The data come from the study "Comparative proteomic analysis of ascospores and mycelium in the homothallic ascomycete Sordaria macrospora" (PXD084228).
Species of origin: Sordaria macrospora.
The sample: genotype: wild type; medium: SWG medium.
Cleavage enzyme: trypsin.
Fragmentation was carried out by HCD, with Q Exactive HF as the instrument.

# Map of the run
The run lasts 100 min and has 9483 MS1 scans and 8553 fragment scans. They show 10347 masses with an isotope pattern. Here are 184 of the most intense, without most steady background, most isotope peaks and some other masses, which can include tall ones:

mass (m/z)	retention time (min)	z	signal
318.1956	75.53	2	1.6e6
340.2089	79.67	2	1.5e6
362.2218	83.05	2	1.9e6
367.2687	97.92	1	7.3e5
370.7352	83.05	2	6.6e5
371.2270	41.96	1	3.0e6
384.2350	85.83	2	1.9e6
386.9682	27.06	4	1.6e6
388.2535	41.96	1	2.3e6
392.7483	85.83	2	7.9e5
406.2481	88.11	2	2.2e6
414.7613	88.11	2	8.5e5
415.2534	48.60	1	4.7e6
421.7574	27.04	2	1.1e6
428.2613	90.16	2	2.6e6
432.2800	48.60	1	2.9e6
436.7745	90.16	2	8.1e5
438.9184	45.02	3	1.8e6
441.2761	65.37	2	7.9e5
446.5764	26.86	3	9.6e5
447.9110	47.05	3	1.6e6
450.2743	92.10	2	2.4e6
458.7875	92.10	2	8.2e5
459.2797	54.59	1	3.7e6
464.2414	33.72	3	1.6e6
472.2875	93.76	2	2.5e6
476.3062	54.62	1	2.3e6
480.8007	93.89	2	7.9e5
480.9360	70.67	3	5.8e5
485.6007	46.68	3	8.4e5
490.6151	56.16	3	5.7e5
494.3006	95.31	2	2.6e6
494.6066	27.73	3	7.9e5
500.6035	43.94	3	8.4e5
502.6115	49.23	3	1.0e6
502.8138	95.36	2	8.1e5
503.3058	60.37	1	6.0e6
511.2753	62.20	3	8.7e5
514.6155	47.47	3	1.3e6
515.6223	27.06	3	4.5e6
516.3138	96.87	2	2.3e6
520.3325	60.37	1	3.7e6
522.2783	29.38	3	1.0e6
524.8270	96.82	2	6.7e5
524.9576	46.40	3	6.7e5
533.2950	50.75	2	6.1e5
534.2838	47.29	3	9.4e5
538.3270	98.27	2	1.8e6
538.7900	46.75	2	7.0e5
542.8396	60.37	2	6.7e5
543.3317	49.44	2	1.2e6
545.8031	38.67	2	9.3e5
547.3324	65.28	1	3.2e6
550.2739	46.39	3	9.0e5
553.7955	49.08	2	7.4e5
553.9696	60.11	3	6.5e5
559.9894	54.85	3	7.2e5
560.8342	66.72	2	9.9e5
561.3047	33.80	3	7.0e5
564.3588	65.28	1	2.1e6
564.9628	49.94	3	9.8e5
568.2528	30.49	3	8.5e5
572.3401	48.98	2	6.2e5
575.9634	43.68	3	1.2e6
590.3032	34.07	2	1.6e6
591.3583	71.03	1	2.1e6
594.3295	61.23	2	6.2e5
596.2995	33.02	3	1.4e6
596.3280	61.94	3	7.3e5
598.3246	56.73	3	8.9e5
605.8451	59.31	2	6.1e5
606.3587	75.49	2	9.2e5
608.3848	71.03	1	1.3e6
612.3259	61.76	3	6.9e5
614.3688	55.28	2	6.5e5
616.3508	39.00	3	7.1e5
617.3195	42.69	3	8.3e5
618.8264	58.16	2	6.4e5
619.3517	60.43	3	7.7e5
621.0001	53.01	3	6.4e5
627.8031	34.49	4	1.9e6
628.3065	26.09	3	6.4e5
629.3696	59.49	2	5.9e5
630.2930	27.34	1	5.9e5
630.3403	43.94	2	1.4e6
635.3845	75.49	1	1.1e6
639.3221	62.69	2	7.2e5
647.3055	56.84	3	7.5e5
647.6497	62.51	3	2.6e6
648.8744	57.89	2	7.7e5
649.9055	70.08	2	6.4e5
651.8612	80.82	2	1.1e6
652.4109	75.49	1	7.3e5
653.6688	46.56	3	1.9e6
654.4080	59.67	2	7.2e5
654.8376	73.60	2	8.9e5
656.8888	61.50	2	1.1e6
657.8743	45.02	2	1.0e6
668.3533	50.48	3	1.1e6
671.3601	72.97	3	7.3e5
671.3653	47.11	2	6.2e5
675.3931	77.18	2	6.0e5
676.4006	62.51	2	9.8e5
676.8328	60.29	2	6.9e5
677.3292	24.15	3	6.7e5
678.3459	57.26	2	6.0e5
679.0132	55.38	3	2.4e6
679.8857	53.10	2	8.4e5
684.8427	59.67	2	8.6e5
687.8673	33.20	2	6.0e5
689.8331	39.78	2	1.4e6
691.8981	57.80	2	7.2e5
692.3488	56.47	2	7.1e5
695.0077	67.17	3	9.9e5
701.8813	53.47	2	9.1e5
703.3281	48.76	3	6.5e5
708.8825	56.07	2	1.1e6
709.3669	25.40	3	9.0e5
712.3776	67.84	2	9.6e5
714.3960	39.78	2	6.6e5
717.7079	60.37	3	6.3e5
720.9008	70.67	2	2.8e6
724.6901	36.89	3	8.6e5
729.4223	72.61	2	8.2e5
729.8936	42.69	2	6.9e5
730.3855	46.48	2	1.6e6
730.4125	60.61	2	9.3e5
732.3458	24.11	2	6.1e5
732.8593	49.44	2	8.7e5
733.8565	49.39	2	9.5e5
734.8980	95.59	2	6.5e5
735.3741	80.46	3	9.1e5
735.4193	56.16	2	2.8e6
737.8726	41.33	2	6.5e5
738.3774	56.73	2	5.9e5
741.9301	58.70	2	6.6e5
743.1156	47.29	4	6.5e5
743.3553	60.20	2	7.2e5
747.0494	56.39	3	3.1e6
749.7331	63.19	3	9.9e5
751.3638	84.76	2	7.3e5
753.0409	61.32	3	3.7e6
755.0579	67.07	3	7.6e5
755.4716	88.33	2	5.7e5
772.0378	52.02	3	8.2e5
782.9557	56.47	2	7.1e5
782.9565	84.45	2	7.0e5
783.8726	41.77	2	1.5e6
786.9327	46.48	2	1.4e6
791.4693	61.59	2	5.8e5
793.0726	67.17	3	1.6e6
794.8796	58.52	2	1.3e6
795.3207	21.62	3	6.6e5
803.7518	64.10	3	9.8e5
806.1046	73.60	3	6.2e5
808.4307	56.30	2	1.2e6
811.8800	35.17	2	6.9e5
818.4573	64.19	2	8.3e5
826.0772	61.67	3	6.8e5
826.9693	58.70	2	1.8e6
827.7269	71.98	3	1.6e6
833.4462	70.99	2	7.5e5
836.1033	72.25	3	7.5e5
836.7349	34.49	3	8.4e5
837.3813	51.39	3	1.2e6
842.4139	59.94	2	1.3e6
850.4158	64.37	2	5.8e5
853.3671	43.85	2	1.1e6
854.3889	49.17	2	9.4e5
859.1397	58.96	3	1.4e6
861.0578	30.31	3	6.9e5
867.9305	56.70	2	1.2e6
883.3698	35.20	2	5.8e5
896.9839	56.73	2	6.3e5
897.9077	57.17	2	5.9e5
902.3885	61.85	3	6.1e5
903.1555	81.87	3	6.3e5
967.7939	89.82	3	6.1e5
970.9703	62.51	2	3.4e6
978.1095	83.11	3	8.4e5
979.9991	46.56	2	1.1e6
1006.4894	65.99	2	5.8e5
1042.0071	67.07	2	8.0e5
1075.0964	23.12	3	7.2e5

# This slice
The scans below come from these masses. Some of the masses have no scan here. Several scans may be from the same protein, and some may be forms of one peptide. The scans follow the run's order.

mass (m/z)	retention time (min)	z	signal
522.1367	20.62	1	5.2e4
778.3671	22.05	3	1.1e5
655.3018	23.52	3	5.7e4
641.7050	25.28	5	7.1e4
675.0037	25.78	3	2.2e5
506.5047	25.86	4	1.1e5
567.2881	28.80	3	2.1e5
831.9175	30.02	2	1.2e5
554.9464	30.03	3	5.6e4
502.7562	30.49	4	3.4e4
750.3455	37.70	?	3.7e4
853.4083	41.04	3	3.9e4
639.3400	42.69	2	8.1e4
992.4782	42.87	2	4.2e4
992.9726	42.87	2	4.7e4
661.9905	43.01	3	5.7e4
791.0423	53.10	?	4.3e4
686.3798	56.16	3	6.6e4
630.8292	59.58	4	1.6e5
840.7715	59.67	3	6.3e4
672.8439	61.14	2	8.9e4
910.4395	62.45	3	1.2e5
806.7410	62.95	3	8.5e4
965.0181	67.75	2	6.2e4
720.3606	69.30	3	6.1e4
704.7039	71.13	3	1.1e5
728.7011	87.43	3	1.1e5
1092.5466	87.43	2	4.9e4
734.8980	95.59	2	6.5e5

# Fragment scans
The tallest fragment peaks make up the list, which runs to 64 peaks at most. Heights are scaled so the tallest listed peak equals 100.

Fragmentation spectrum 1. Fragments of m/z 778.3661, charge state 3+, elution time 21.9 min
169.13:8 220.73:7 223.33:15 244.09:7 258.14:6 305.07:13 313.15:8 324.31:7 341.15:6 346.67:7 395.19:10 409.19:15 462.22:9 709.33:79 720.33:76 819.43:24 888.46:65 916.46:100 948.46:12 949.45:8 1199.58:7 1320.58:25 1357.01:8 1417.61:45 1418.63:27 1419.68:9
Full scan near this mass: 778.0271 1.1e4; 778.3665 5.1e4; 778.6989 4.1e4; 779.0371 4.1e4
Top hit: VDRDYAPVPGGEEEGTAKGEEK
Confidence: highly likely, 90%
Protein: SHSP domain-containing protein (SMACR_05679, A0A8S8ZEY1)
Identified fragments:
169.13 8 ?
220.73 7 ?
223.33 15 ?
244.09 7 GGE internal
258.14 6 y2-H2O
305.07 13 ?
313.15 8 ?
324.31 7 ?
341.15 6 PGGE internal
346.67 7 ?
395.19 10 ?
409.19 15 b7(2+)
462.22 9 y4
709.33 79 y14(2+)
720.33 76 b6
819.43 24 y8
888.46 65 a8
916.46 100 b8
948.46 12 y9
949.45 8 ?
1199.58 7 ?
1320.58 25 y13
1357.01 8 ?
1417.61 45 ?
1418.63 27 ?
1419.68 9 ?

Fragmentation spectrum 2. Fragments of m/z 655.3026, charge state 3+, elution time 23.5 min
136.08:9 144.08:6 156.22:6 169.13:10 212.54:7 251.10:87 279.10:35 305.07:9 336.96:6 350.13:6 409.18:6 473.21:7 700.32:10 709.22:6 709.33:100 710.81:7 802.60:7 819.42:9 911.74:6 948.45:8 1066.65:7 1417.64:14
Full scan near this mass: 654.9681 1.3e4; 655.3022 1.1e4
Top hit: DYAPVPGGEEEGTAKGEEK isolated at M+1
Confidence: highly likely, 90%
Protein: SHSP domain-containing protein (SMACR_05679, A0A8S8ZEY1)
Identified fragments:
136.08 9 immonium Y
144.08 6 ?
156.22 6 ?
169.13 10 ?
212.54 7 ?
251.10 87 a2
279.10 35 b2
305.07 9 ?
336.96 6 ?
350.13 6 b3
409.18 6 ?
473.21 7 ?
700.32 10 b7
709.22 6 ?
709.33 100 y14(2+)
710.81 7 ?
802.60 7 ?
819.42 9 y8
911.74 6 ?
948.45 8 y9
1066.65 7 ?
1417.64 14 y14

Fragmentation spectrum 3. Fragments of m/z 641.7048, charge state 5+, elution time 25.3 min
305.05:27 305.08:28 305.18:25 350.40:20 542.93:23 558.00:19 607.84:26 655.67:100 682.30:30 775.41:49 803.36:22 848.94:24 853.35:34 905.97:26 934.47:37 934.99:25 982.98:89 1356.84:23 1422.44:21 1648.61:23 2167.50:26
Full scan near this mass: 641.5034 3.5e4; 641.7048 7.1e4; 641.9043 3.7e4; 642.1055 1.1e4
Top hit: GGQASHGSGNASNNPGNFANRPHEEVQAIASK isolated at M+1
Confidence: about even, 50%
Protein: Conidiation-specific protein 10 (SMACR_03018, A0A8S8ZJL9), if the peptide is right
Identified fragments:
305.05 27 ?
305.08 28 ?
305.18 25 y3
350.40 20 ?
542.93 23 ?
558.00 19 ?
607.84 26 ?
655.67 100 y18(3+)
682.30 30 ?
775.41 49 y14(2+)
803.36 22 ?
848.94 24 y15(2+)
853.35 34 b10
905.97 26 y16(2+)
934.47 37 y17(2+)
934.99 25 ?
982.98 89 ?
1356.84 23 ?
1422.44 21 ?
1648.61 23 ?
2167.50 26 ?

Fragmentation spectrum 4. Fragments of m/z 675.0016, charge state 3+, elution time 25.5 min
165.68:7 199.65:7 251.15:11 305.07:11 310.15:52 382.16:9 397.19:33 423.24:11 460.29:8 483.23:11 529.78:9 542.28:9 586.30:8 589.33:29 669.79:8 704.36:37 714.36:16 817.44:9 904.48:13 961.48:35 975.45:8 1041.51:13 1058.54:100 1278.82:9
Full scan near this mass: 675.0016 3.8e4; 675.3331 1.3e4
Top hit: TAHIYQHNPGSIDESVVR
Confidence: almost certain, 99%
Protein: Uncharacterized protein (SMACR_09109, A0A8S8ZIB2)
Identified fragments:
165.68 7 ?
199.65 7 ?
251.15 11 HI internal
305.07 11 ?
310.15 52 b3
382.16 9 ?
397.19 33 ?
423.24 11 b4
460.29 8 y4
483.23 11 b8(2+)
529.78 9 y10(2+)
542.28 9 ?
586.30 8 b5
589.33 29 y5
669.79 8 ?
704.36 37 y6
714.36 16 b6
817.44 9 y7
904.48 13 y8
961.48 35 y9
975.45 8 ?
1041.51 13 y10-NH3
1058.54 100 y10
1278.82 9 ?

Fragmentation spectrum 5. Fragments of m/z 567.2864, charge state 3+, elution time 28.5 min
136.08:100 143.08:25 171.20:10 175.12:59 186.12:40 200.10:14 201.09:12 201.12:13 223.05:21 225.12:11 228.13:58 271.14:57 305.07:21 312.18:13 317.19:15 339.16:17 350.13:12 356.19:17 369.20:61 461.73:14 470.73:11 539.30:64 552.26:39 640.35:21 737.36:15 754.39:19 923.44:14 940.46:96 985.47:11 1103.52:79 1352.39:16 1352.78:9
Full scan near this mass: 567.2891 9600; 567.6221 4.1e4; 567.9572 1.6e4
Top hit: AAQLNVYGENTGLGHR
Confidence: almost certain, 99%
Protein: Uncharacterized protein (SMACR_09109, A0A8S8ZIB2)
Identified fragments:
136.08 100 immonium Y
143.08 25 b2
171.20 10 ?
175.12 59 y1
186.12 40 ?
200.10 14 AQ internal
201.09 12 ?
201.12 13 ?
223.05 21 ?
225.12 11 ?
228.13 58 LN internal
271.14 57 b3
305.07 21 ?
312.18 13 y2
317.19 15 ?
339.16 17 ?
350.13 12 ?
356.19 17 QLN internal
369.20 61 y3
461.73 14 ?
470.73 11 y9(2+)
539.30 64 y5
552.26 39 y10(2+)
640.35 21 y6
737.36 15 y7-NH3
754.39 19 y7
923.44 14 y9-NH3
940.46 96 y9
985.47 11 ?
1103.52 79 y10
1352.39 16 ?
1352.78 9 ?

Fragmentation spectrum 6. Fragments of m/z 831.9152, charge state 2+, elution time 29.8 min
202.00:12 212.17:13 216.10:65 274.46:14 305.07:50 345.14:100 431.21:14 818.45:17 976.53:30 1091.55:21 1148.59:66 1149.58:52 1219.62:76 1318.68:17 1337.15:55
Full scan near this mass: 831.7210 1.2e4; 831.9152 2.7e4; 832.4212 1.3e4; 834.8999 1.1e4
Top hit: TNEVAGDGTTSATVLAR
Confidence: highly likely, 90%
Protein: Heat shock protein 60 (SMACR_02337, A0A8S8ZTK5)
Identified fragments:
202.00 12 ?
212.17 13 ?
216.10 65 b2
274.46 14 ?
305.07 50 ?
345.14 100 b3
431.21 14 ?
818.45 17 ?
976.53 30 y10
1091.55 21 y11
1148.59 66 y12
1149.58 52 ?
1219.62 76 y13
1318.68 17 y14
1337.15 55 ?

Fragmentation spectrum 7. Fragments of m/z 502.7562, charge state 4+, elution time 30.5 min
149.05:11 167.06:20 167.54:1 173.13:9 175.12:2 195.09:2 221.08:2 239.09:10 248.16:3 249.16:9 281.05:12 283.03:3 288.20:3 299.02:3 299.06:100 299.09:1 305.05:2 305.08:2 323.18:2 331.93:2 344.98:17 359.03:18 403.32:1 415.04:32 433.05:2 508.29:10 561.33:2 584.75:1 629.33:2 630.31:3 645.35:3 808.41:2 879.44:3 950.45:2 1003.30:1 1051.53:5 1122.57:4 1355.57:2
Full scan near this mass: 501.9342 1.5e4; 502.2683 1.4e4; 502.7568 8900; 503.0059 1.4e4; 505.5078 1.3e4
Top hit: LYTVNTGHATAAYHGYIR
Confidence: highly likely, 90%
Protein: Mannitol-1-phosphate 5-dehydrogenase (SMACR_03014, A0A8S8ZH38)
Identified fragments:
149.05 11 ?
167.06 20 ?
167.54 1 ?
173.13 9 ?
175.12 2 y1
195.09 2 ?
221.08 2 ?
239.09 10 ?
248.16 3 ?
249.16 9 a2
281.05 12 ?
283.03 3 ?
288.20 3 y2
299.02 3 ?
299.06 100 ?
299.09 1 ?
305.05 2 ?
305.08 2 ?
323.18 2 y5(2+)
331.93 2 ?
344.98 17 ?
359.03 18 ?
403.32 1 ?
415.04 32 ?
433.05 2 ?
508.29 10 y4
561.33 2 ?
584.75 1 ?
629.33 2 ?
630.31 3 y11(2+)
645.35 3 y5
808.41 2 y6
879.44 3 y7
950.45 2 ?
1003.30 1 ?
1051.53 5 y9
1122.57 4 y10
1355.57 2 ?

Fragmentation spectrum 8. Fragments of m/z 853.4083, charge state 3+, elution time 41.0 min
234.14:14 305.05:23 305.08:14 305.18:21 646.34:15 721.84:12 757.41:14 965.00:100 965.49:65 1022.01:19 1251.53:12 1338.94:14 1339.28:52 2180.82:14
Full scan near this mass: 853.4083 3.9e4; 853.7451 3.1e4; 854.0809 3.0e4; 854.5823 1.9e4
Top hit: AGTGNDNPGNFANRPTEEVQAIASK
Confidence: about even, 60%
Protein: Conidiation-specific protein 10 (SMACR_03018, A0A8S8ZJL9), if the peptide is right
Identified fragments:
234.14 14 y2
305.05 23 ?
305.08 14 ?
305.18 21 y3
646.34 15 ?
721.84 12 ?
757.41 14 y14(2+)
965.00 100 y18(2+)
965.49 65 ?
1022.01 19 y19(2+)
1251.53 12 ?
1338.94 14 ?
1339.28 52 ?
2180.82 14 ?

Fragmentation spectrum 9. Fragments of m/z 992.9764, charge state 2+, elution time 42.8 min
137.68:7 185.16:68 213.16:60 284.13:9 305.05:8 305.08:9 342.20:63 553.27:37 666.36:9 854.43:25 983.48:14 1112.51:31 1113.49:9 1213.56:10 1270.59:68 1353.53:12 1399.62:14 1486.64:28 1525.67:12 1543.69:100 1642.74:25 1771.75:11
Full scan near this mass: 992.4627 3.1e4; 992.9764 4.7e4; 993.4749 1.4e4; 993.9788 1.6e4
Top hit: VIEVGSEGTEESTITNYR isolated at M+1
Confidence: almost certain, 99%
Protein: Mannitol-1-phosphate 5-dehydrogenase (SMACR_03014, A0A8S8ZH38)
Identified fragments:
137.68 7 ?
185.16 68 a2
213.16 60 b2
284.13 9 ?
305.05 8 ?
305.08 9 ?
342.20 63 b3
553.27 37 y4
666.36 9 y5
854.43 25 y7
983.48 14 y8
1112.51 31 y9
1113.49 9 ?
1213.56 10 y10
1270.59 68 y11
1353.53 12 ?
1399.62 14 y12
1486.64 28 y13
1525.67 12 y14-H2O
1543.69 100 y14
1642.74 25 y15
1771.75 11 ?

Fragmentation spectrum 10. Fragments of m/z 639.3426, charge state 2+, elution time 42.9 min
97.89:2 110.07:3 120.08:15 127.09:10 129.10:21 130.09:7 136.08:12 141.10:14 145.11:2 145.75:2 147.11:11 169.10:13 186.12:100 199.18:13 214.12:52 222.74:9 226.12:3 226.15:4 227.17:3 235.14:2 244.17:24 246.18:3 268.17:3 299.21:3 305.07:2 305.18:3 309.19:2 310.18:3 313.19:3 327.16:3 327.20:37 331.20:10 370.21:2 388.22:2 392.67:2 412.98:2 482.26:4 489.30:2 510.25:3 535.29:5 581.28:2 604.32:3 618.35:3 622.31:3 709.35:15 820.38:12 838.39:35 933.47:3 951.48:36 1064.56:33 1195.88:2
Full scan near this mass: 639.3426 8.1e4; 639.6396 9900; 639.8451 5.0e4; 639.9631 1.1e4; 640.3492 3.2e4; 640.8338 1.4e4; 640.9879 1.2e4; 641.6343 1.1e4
Top hit: NVLIESSFGSPK
Confidence: almost certain, 99%
Protein: Heat shock protein 60 (SMACR_02337, A0A8S8ZTK5)
Identified fragments:
97.89 2 ?
110.07 3 ?
120.08 15 immonium F
127.09 10 ?
129.10 21 y1-H2O
130.09 7 y1-NH3
136.08 12 ?
141.10 14 ?
145.11 2 ?
145.75 2 ?
147.11 11 y1
169.10 13 ?
186.12 100 a2
199.18 13 LI-CO internal
214.12 52 b2
222.74 9 ?
226.12 3 ?
226.15 4 y2-H2O
227.17 3 LI internal
235.14 2 ?
244.17 24 y2
246.18 3 ?
268.17 3 ?
299.21 3 a3
305.07 2 ?
305.18 3 ?
309.19 2 b3-H2O
310.18 3 b3-NH3
313.19 3 y3-H2O
327.16 3 ?
327.20 37 b3
331.20 10 y3
370.21 2 y4-H2O
388.22 2 y4
392.67 2 ?
412.98 2 ?
482.26 4 ?
489.30 2 ?
510.25 3 ?
535.29 5 y5
581.28 2 ?
604.32 3 ?
618.35 3 ?
622.31 3 y6
709.35 15 y7
820.38 12 y8-H2O
838.39 35 y8
933.47 3 y9-H2O
951.48 36 y9
1064.56 33 y10
1195.88 2 ?

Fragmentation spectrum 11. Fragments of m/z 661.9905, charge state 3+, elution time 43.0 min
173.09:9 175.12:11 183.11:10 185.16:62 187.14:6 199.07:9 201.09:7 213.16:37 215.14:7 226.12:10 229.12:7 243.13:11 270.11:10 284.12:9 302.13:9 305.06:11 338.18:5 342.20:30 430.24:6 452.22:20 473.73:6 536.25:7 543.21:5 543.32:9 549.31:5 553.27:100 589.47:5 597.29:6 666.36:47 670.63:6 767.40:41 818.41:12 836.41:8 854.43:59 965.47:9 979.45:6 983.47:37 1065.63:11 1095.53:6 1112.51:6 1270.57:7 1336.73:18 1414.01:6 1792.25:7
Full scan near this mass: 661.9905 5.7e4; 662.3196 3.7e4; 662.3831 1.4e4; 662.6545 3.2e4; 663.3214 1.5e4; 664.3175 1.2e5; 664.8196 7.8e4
Top hit: VIEVGSEGTEESTITNYR
Confidence: almost certain, 99%
Protein: Mannitol-1-phosphate 5-dehydrogenase (SMACR_03014, A0A8S8ZH38)
Identified fragments:
173.09 9 ?
175.12 11 y1
183.11 10 ?
185.16 62 a2
187.14 6 TI-CO internal
199.07 9 ?
201.09 7 ?
213.16 37 b2
215.14 7 TI internal
226.12 10 ?
229.12 7 EV internal
243.13 11 IE internal
270.11 10 ?
284.12 9 ?
302.13 9 ?
305.06 11 ?
338.18 5 y2
342.20 30 b3
430.24 6 ?
452.22 20 y3
473.73 6 ?
536.25 7 y4-NH3
543.21 5 ?
543.32 9 ?
549.31 5 ?
553.27 100 y4
589.47 5 ?
597.29 6 ?
666.36 47 y5
670.63 6 ?
767.40 41 y6
818.41 12 ?
836.41 8 ?
854.43 59 y7
965.47 9 y8-H2O
979.45 6 ?
983.47 37 y8
1065.63 11 ?
1095.53 6 ?
1112.51 6 y9
1270.57 7 y11
1336.73 18 ?
1414.01 6 ?
1792.25 7 ?

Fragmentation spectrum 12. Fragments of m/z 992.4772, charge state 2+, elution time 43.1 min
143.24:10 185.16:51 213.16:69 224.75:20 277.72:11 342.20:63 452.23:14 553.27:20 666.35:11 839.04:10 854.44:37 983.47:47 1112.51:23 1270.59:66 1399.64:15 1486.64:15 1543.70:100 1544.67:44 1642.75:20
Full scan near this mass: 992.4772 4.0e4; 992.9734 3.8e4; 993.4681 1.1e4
Same neutral mass as scan 11, at another charge and at about the same time. The peaks in common include that scan's b3, y3, y4, y5, y7, y8, y9 and y11.
Top hit: VIEVGSEGTEESTITNYR
Confidence: almost certain, 99%
Protein: Mannitol-1-phosphate 5-dehydrogenase (SMACR_03014, A0A8S8ZH38)
Identified fragments:
143.24 10 ?
185.16 51 a2
213.16 69 b2
224.75 20 ?
277.72 11 ?
342.20 63 b3
452.23 14 y3
553.27 20 y4
666.35 11 y5
839.04 10 ?
854.44 37 y7
983.47 47 y8
1112.51 23 y9
1270.59 66 y11
1399.64 15 y12
1486.64 15 y13
1543.70 100 y14
1544.67 44 ?
1642.75 20 y15

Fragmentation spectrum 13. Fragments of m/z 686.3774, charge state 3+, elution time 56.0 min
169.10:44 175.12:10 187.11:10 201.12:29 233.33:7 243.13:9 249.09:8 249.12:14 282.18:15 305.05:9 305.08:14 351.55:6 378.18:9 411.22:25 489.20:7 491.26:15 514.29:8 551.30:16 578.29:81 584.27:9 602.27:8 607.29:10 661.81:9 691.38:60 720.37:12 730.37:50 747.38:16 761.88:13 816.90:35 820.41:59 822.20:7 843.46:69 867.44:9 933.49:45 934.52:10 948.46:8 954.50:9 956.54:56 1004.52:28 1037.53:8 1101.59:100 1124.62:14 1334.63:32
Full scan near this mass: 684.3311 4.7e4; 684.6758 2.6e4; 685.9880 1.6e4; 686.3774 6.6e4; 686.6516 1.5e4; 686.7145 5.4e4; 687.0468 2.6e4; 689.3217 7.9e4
Top hit: KISQASDIIPALEISSQTR
Confidence: almost certain, 99%
Protein: Heat shock protein 60 (SMACR_02337, A0A8S8ZTK5)
Identified fragments:
169.10 44 PA internal
175.12 10 y1
187.11 10 ?
201.12 29 IS internal
233.33 7 ?
243.13 9 LE internal
249.09 8 ?
249.12 14 ?
282.18 15 IPA internal
305.05 9 ?
305.08 14 ?
351.55 6 ?
378.18 9 ?
411.22 25 PALE internal
489.20 7 ?
491.26 15 y4
514.29 8 ?
551.30 16 y10(2+)
578.29 81 y5
584.27 9 ?
602.27 8 ?
607.29 10 ?
661.81 9 ?
691.38 60 y6
720.37 12 ?
730.37 50 b7
747.38 16 ?
761.88 13 ?
816.90 35 ?
820.41 59 y7
822.20 7 ?
843.46 69 b8
867.44 9 ?
933.49 45 y8
934.52 10 ?
948.46 8 ?
954.50 9 ?
956.54 56 b9
1004.52 28 y9
1037.53 8 ?
1101.59 100 y10
1124.62 14 b11
1334.63 32 ?
Probable co-eluting peptide: EVYDFLASAC(+57.02)AK (2+, m/z 687.32): 378.18 (y3); 607.29 (y6); 720.37 (y7); 867.44 (y8)

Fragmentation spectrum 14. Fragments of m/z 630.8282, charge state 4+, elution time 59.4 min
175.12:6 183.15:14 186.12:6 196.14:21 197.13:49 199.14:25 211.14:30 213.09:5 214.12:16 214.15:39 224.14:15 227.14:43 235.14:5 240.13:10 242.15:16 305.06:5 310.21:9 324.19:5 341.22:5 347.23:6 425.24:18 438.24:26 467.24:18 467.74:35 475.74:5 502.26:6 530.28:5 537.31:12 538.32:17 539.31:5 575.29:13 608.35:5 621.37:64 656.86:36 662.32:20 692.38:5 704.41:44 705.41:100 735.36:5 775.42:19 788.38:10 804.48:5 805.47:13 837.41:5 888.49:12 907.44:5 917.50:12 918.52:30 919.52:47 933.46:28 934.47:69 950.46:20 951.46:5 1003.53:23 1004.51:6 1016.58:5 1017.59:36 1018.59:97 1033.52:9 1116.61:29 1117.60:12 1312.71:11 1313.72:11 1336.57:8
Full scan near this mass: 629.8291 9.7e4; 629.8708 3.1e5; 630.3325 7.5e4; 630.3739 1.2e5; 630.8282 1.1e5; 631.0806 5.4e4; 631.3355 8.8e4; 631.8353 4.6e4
Top hit: EKYVSGAATETAPVIDLLSHGYAK
Confidence: almost certain, 99%
Protein: Large ribosomal subunit protein uL15 (SMACR_02651, A0A8S9A377)
Identified fragments:
175.12 6 ?
183.15 14 ?
186.12 6 ?
196.14 21 ?
197.13 49 ?
199.14 25 ?
211.14 30 ?
213.09 5 ?
214.12 16 ?
214.15 39 ?
224.14 15 ?
227.14 43 ?
235.14 5 ?
240.13 10 b2-H2O
242.15 16 ?
305.06 5 ?
310.21 9 ?
324.19 5 ?
341.22 5 ?
347.23 6 ?
425.24 18 ?
438.24 26 y4
467.24 18 ?
467.74 35 ?
475.74 5 ?
502.26 6 y9(2+)
530.28 5 ?
537.31 12 ?
538.32 17 ?
539.31 5 ?
575.29 13 y5
608.35 5 y11(2+)
621.37 64 ?
656.86 36 y12(2+)
662.32 20 y6
692.38 5 y13(2+)
704.41 44 ?
705.41 100 ?
735.36 5 b7
775.42 19 y7
788.38 10 ?
804.48 5 ?
805.47 13 ?
837.41 5 ?
888.49 12 y8
907.44 5 b9
917.50 12 ?
918.52 30 ?
919.52 47 ?
933.46 28 ?
934.47 69 ?
950.46 20 ?
951.46 5 ?
1003.53 23 y9
1004.51 6 ?
1016.58 5 ?
1017.59 36 ?
1018.59 97 ?
1033.52 9 b20-NH3(2+)
1116.61 29 y10
1117.60 12 ?
1312.71 11 y12
1313.72 11 y12 13C
1336.57 8 ?

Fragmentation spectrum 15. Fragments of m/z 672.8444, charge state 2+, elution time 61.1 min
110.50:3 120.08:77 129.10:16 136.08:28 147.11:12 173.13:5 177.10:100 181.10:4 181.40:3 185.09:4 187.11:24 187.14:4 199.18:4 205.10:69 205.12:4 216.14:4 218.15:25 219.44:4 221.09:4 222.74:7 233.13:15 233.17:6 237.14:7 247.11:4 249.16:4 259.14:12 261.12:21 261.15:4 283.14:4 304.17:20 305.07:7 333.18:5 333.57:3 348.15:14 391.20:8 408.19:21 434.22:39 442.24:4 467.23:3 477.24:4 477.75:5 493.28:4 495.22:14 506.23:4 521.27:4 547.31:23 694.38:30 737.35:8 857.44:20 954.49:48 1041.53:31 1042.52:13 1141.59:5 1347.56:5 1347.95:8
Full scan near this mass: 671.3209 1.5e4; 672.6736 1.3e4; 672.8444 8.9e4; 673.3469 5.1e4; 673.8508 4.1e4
Top hit: GFVSPYFITDAK
Confidence: almost certain, 99%
Protein: Heat shock protein 60 (SMACR_02337, A0A8S8ZTK5)
Identified fragments:
110.50 3 ?
120.08 77 immonium F
129.10 16 y1-H2O
136.08 28 immonium Y
147.11 12 y1
173.13 5 ?
177.10 100 a2
181.10 4 ?
181.40 3 ?
185.09 4 SP internal
187.11 24 VS internal
187.14 4 ?
199.18 4 ?
205.10 69 b2
205.12 4 ?
216.14 4 ?
218.15 25 y2
219.44 4 ?
221.09 4 ?
222.74 7 ?
233.13 15 PY-CO internal
233.17 6 ?
237.14 7 ?
247.11 4 ?
249.16 4 ?
259.14 12 ?
261.12 21 PY internal
261.15 4 ?
283.14 4 ?
304.17 20 b3
305.07 7 ?
333.18 5 y3
333.57 3 ?
348.15 14 SPY internal
391.20 8 b4
408.19 21 PYF internal
434.22 39 y4
442.24 4 ?
467.23 3 ?
477.24 4 FITD internal
477.75 5 y8(2+)
493.28 4 ?
495.22 14 SPYF internal
506.23 4 ?
521.27 4 PYFI internal
547.31 23 y5
694.38 30 y6
737.35 8 PYFITD internal
857.44 20 y7
954.49 48 y8
1041.53 31 y9
1042.52 13 ?
1141.59 5 ?
1347.56 5 ?
1347.95 8 ?

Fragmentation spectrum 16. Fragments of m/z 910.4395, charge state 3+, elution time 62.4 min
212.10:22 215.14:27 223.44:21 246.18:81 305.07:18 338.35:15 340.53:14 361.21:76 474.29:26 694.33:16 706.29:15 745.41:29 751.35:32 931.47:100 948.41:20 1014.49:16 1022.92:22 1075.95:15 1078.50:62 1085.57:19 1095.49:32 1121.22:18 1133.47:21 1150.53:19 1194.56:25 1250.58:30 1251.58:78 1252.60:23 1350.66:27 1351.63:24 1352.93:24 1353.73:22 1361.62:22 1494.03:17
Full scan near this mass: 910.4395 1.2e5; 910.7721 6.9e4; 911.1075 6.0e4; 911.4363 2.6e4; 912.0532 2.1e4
Top hit: unidentified

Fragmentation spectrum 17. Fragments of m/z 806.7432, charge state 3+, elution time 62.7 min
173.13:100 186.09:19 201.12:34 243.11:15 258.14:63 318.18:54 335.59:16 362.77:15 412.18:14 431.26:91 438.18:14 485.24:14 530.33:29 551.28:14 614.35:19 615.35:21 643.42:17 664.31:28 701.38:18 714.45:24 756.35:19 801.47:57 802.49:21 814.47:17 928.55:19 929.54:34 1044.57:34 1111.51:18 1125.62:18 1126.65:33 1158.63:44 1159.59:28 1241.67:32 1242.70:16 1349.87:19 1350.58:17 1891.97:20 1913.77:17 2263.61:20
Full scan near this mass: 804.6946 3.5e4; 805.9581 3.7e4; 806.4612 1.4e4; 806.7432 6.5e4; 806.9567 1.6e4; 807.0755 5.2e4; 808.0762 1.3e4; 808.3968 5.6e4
Top hit: DGTGTVTAANASTLNDGASALVLGNK
Confidence: highly likely, 90%
Protein: acetyl-CoA C-acetyltransferase (SMACR_04779, A0A8S9A127)
Identified fragments:
173.13 100 ?
186.09 19 ?
201.12 34 ?
243.11 15 ?
258.14 63 GTV internal
318.18 54 y3
335.59 16 ?
362.77 15 ?
412.18 14 ?
431.26 91 y4
438.18 14 ?
485.24 14 ?
530.33 29 y5
551.28 14 ?
614.35 19 ?
615.35 21 ?
643.42 17 y6
664.31 28 ?
701.38 18 ?
714.45 24 y7
756.35 19 b9-H2O
801.47 57 y8
802.49 21 ?
814.47 17 ?
928.55 19 ?
929.54 34 y10
1044.57 34 y11
1111.51 18 ?
1125.62 18 ?
1126.65 33 ?
1158.63 44 y12
1159.59 28 ?
1241.67 32 ?
1242.70 16 ?
1349.87 19 ?
1350.58 17 ?
1891.97 20 ?
1913.77 17 ?
2263.61 20 ?

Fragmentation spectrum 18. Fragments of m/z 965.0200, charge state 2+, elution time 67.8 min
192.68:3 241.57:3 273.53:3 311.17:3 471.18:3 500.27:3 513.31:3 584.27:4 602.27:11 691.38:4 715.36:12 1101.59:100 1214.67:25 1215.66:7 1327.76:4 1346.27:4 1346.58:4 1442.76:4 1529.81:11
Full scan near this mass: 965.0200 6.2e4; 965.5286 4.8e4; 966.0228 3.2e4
Relative to scan 13, the neutral mass is about 128.08 Da lighter. The peaks in common include scan 13's y6 and y10. Moved by the same mass: scan 13's b7 to 602.27 (b6 here), b8 to 715.36 (b7 here).
Top hit: ISQASDIIPALEISSQTR
Confidence: highly likely, 90%
Protein: Heat shock protein 60 (SMACR_02337, A0A8S8ZTK5)
Identified fragments:
192.68 3 ?
241.57 3 ?
273.53 3 ?
311.17 3 b3-H2O
471.18 3 ?
500.27 3 ?
513.31 3 ?
584.27 4 b6-H2O
602.27 11 b6
691.38 4 y6
715.36 12 b7
1101.59 100 y10
1214.67 25 y11
1215.66 7 ?
1327.76 4 y12
1346.27 4 ?
1346.58 4 ?
1442.76 4 y13
1529.81 11 y14

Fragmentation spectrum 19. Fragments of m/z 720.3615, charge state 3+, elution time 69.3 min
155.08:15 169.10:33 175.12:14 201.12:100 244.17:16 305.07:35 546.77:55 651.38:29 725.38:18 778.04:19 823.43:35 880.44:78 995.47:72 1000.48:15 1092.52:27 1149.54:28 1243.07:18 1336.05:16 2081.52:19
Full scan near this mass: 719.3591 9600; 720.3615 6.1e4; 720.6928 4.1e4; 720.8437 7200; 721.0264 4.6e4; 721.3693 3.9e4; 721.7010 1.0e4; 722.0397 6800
Top hit: DIPAVNASIEGPN(+0.98)GGDTIVYR
Confidence: highly likely, 90%
Protein: dihydrolipoyllysine-residue succinyltransferase (SMACR_08326, A0A8S8ZL88)
Identified fragments:
155.08 15 GP internal
169.10 33 PA internal
175.12 14 y1
201.12 100 a2
244.17 16 ?
305.07 35 ?
546.77 55 y10(2+)
651.38 29 y5
725.38 18 ?
778.04 19 ?
823.43 35 y7
880.44 78 y8
995.47 72 y9
1000.48 15 ?
1092.52 27 y10
1149.54 28 y11
1243.07 18 ?
1336.05 16 ?
2081.52 19 ?

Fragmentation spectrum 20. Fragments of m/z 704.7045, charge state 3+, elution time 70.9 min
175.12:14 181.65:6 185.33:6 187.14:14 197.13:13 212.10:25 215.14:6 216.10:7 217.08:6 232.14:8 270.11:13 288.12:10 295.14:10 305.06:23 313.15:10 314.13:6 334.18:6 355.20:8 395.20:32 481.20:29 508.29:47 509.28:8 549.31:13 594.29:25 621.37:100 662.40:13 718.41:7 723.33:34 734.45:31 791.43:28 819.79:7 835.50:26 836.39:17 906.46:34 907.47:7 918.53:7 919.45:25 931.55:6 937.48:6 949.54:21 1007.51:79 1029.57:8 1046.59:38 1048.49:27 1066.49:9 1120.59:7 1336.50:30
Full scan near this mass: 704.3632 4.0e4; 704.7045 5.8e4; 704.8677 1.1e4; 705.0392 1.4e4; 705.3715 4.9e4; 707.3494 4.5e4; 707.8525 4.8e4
Top hit: EDVHIELTEPNTLLIYGR
Confidence: almost certain, 99%
Protein: SHSP domain-containing protein (SMACR_05679, A0A8S8ZEY1)
Identified fragments:
175.12 14 y1
181.65 6 ?
185.33 6 ?
187.14 14 LT-CO internal
197.13 13 LT-H2O internal
212.10 25 PN internal
215.14 6 LT internal
216.10 7 NT internal
217.08 6 a2
232.14 8 y2
270.11 13 ?
288.12 10 ?
295.14 10 PNT-H2O internal
305.06 23 ?
313.15 10 PNT internal
314.13 6 ?
334.18 6 IYG internal
355.20 8 ?
395.20 32 y3
481.20 29 b4
508.29 47 y4
509.28 8 ?
549.31 13 ?
594.29 25 b5
621.37 100 y5
662.40 13 ?
718.41 7 ?
723.33 34 b6
734.45 31 y6
791.43 28 ?
819.79 7 ?
835.50 26 y7
836.39 17 ?
906.46 34 ?
907.47 7 ?
918.53 7 ?
919.45 25 b8-H2O
931.55 6 ?
937.48 6 ?
949.54 21 y8
1007.51 79 ?
1029.57 8 y9-NH3
1046.59 38 y9
1048.49 27 b9-H2O
1066.49 9 b9
1120.59 7 ?
1336.50 30 ?

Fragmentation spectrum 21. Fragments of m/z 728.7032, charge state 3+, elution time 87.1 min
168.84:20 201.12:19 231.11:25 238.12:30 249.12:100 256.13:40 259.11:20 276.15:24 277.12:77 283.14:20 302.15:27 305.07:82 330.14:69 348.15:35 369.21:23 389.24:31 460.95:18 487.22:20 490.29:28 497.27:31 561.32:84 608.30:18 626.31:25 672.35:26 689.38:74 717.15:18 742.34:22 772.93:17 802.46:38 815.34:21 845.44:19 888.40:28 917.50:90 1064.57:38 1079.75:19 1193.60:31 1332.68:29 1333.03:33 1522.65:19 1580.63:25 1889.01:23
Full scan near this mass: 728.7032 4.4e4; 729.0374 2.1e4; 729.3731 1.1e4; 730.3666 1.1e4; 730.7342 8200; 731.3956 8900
Top hit: EFAFPGTLQEFDIQATLEK
Confidence: almost certain, 99%
Protein: SHSP domain-containing protein (SMACR_05679, A0A8S8ZEY1)
Identified fragments:
168.84 20 ?
201.12 19 ?
231.11 25 ?
238.12 30 PGT-H2O internal
249.12 100 a2
256.13 40 PGT internal
259.11 20 b2-H2O
276.15 24 y2
277.12 77 b2
283.14 20 ?
302.15 27 FPG internal
305.07 82 ?
330.14 69 b3-H2O
348.15 35 b3
369.21 23 PGTL internal
389.24 31 y3
460.95 18 ?
487.22 20 ?
490.29 28 y4
497.27 31 PGTLQ internal
561.32 84 y5
608.30 18 ?
626.31 25 PGTLQE internal
672.35 26 y6-NH3
689.38 74 y6
717.15 18 ?
742.34 22 ?
772.93 17 ?
802.46 38 y7
815.34 21 ?
845.44 19 y15(2+)
888.40 28 ?
917.50 90 y8
1064.57 38 y9
1079.75 19 ?
1193.60 31 y10
1332.68 29 ?
1333.03 33 ?
1522.65 19 ?
1580.63 25 ?
1889.01 23 ?

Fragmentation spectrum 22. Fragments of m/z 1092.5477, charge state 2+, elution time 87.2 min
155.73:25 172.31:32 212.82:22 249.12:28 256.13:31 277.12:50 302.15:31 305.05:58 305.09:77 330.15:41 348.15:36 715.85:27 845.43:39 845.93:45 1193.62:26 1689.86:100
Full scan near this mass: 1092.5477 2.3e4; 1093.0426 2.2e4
The same neutral mass as scan 21, at another charge and at about the same time. Shared peaks include that scan's b2, b3, y10 and y15(2+).
Top hit: EFAFPGTLQEFDIQATLEK
Confidence: about even, 60%
Protein: SHSP domain-containing protein (SMACR_05679, A0A8S8ZEY1), if the peptide is right
Identified fragments:
155.73 25 ?
172.31 32 ?
212.82 22 ?
249.12 28 a2
256.13 31 PGT internal
277.12 50 b2
302.15 31 FPG internal
305.05 58 ?
305.09 77 ?
330.15 41 b3-H2O
348.15 36 b3
715.85 27 ?
845.43 39 y15(2+)
845.93 45 y15(2+) 13C
1193.62 26 y10
1689.86 100 y15

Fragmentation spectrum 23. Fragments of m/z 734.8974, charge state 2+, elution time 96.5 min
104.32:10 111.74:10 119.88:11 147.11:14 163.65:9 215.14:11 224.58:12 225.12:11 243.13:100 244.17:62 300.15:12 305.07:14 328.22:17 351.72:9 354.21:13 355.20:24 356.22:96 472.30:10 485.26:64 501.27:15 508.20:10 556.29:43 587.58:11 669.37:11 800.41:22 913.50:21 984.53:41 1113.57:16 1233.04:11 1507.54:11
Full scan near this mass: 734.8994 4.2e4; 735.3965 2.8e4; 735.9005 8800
Top hit: none found

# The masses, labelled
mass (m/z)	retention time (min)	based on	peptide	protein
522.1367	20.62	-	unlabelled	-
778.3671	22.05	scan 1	VDRDYAPVPGGEEEGTAKGEEK	SHSP domain-containing protein (A0A8S8ZEY1)
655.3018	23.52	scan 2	DYAPVPGGEEEGTAKGEEK isolated at M+1	SHSP domain-containing protein (A0A8S8ZEY1)
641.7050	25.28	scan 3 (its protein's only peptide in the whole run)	GGQASHGSGNASNNPGNFANRPHEEVQAIASK isolated at M+1 (only a guess)	Conidiation-specific protein 10 (A0A8S8ZJL9), if the peptide is right (rests on one peptide)
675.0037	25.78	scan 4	TAHIYQHNPGSIDESVVR	Uncharacterized protein (A0A8S8ZIB2)
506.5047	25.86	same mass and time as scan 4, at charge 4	TAHIYQHNPGSIDESVVR	Uncharacterized protein (A0A8S8ZIB2)
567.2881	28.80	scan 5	AAQLNVYGENTGLGHR	Uncharacterized protein (A0A8S8ZIB2)
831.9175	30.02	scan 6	TNEVAGDGTTSATVLAR	Heat shock protein 60 (A0A8S8ZTK5)
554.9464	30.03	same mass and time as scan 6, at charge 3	TNEVAGDGTTSATVLAR	Heat shock protein 60 (A0A8S8ZTK5)
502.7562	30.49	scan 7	LYTVNTGHATAAYHGYIR	Mannitol-1-phosphate 5-dehydrogenase (A0A8S8ZH38)
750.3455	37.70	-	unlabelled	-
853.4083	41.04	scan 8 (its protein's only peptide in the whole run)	AGTGNDNPGNFANRPTEEVQAIASK (uncertain)	Conidiation-specific protein 10 (A0A8S8ZJL9), if the peptide is right (rests on one peptide)
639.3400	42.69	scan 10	NVLIESSFGSPK	Heat shock protein 60 (A0A8S8ZTK5)
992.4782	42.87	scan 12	VIEVGSEGTEESTITNYR	Mannitol-1-phosphate 5-dehydrogenase (A0A8S8ZH38)
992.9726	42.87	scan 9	VIEVGSEGTEESTITNYR isolated at M+1	Mannitol-1-phosphate 5-dehydrogenase (A0A8S8ZH38)
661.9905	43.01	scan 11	VIEVGSEGTEESTITNYR	Mannitol-1-phosphate 5-dehydrogenase (A0A8S8ZH38)
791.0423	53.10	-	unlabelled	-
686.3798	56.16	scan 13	KISQASDIIPALEISSQTR	Heat shock protein 60 (A0A8S8ZTK5)
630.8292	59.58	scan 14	EKYVSGAATETAPVIDLLSHGYAK	Large ribosomal subunit protein uL15 (A0A8S9A377)
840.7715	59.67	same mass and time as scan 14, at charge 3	EKYVSGAATETAPVIDLLSHGYAK	Large ribosomal subunit protein uL15 (A0A8S9A377)
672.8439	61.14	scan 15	GFVSPYFITDAK	Heat shock protein 60 (A0A8S8ZTK5)
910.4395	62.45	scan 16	unlabelled	-
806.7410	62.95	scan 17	DGTGTVTAANASTLNDGASALVLGNK	acetyl-CoA C-acetyltransferase (A0A8S9A127)
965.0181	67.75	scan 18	ISQASDIIPALEISSQTR	Heat shock protein 60 (A0A8S8ZTK5)
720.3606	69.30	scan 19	DIPAVNASIEGPN(+0.98)GGDTIVYR	dihydrolipoyllysine-residue succinyltransferase (A0A8S8ZL88)
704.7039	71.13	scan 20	EDVHIELTEPNTLLIYGR	SHSP domain-containing protein (A0A8S8ZEY1)
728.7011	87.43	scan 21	EFAFPGTLQEFDIQATLEK	SHSP domain-containing protein (A0A8S8ZEY1)
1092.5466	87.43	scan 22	EFAFPGTLQEFDIQATLEK (uncertain)	SHSP domain-containing protein (A0A8S8ZEY1), if the peptide is right
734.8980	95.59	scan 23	unlabelled	-

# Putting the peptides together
- Scans 1, 2, 20 and 21: 4 peptides of SHSP domain-containing protein (SMACR_05679, A0A8S8ZEY1). These scans cover residues 94-133 and 184-202 of its 223 residues. Scan 22 may belong here too.
- Scans 4 and 5: 2 peptides of Uncharacterized protein (SMACR_09109, A0A8S8ZIB2). These scans cover residues 102-119 and 170-185 of its 232 residues.
- Scans 6, 10, 13, 15 and 18: 5 peptides of Heat shock protein 60 (SMACR_02337, A0A8S8ZTK5). These scans cover residues 60-71, 104-120, 221-232 and 249-267 of its 574 residues.
- Scans 7, 9, 11 and 12: 2 peptides of Mannitol-1-phosphate 5-dehydrogenase (SMACR_03014, A0A8S8ZH38). These scans cover residues 55-72 and 222-239 of its 398 residues.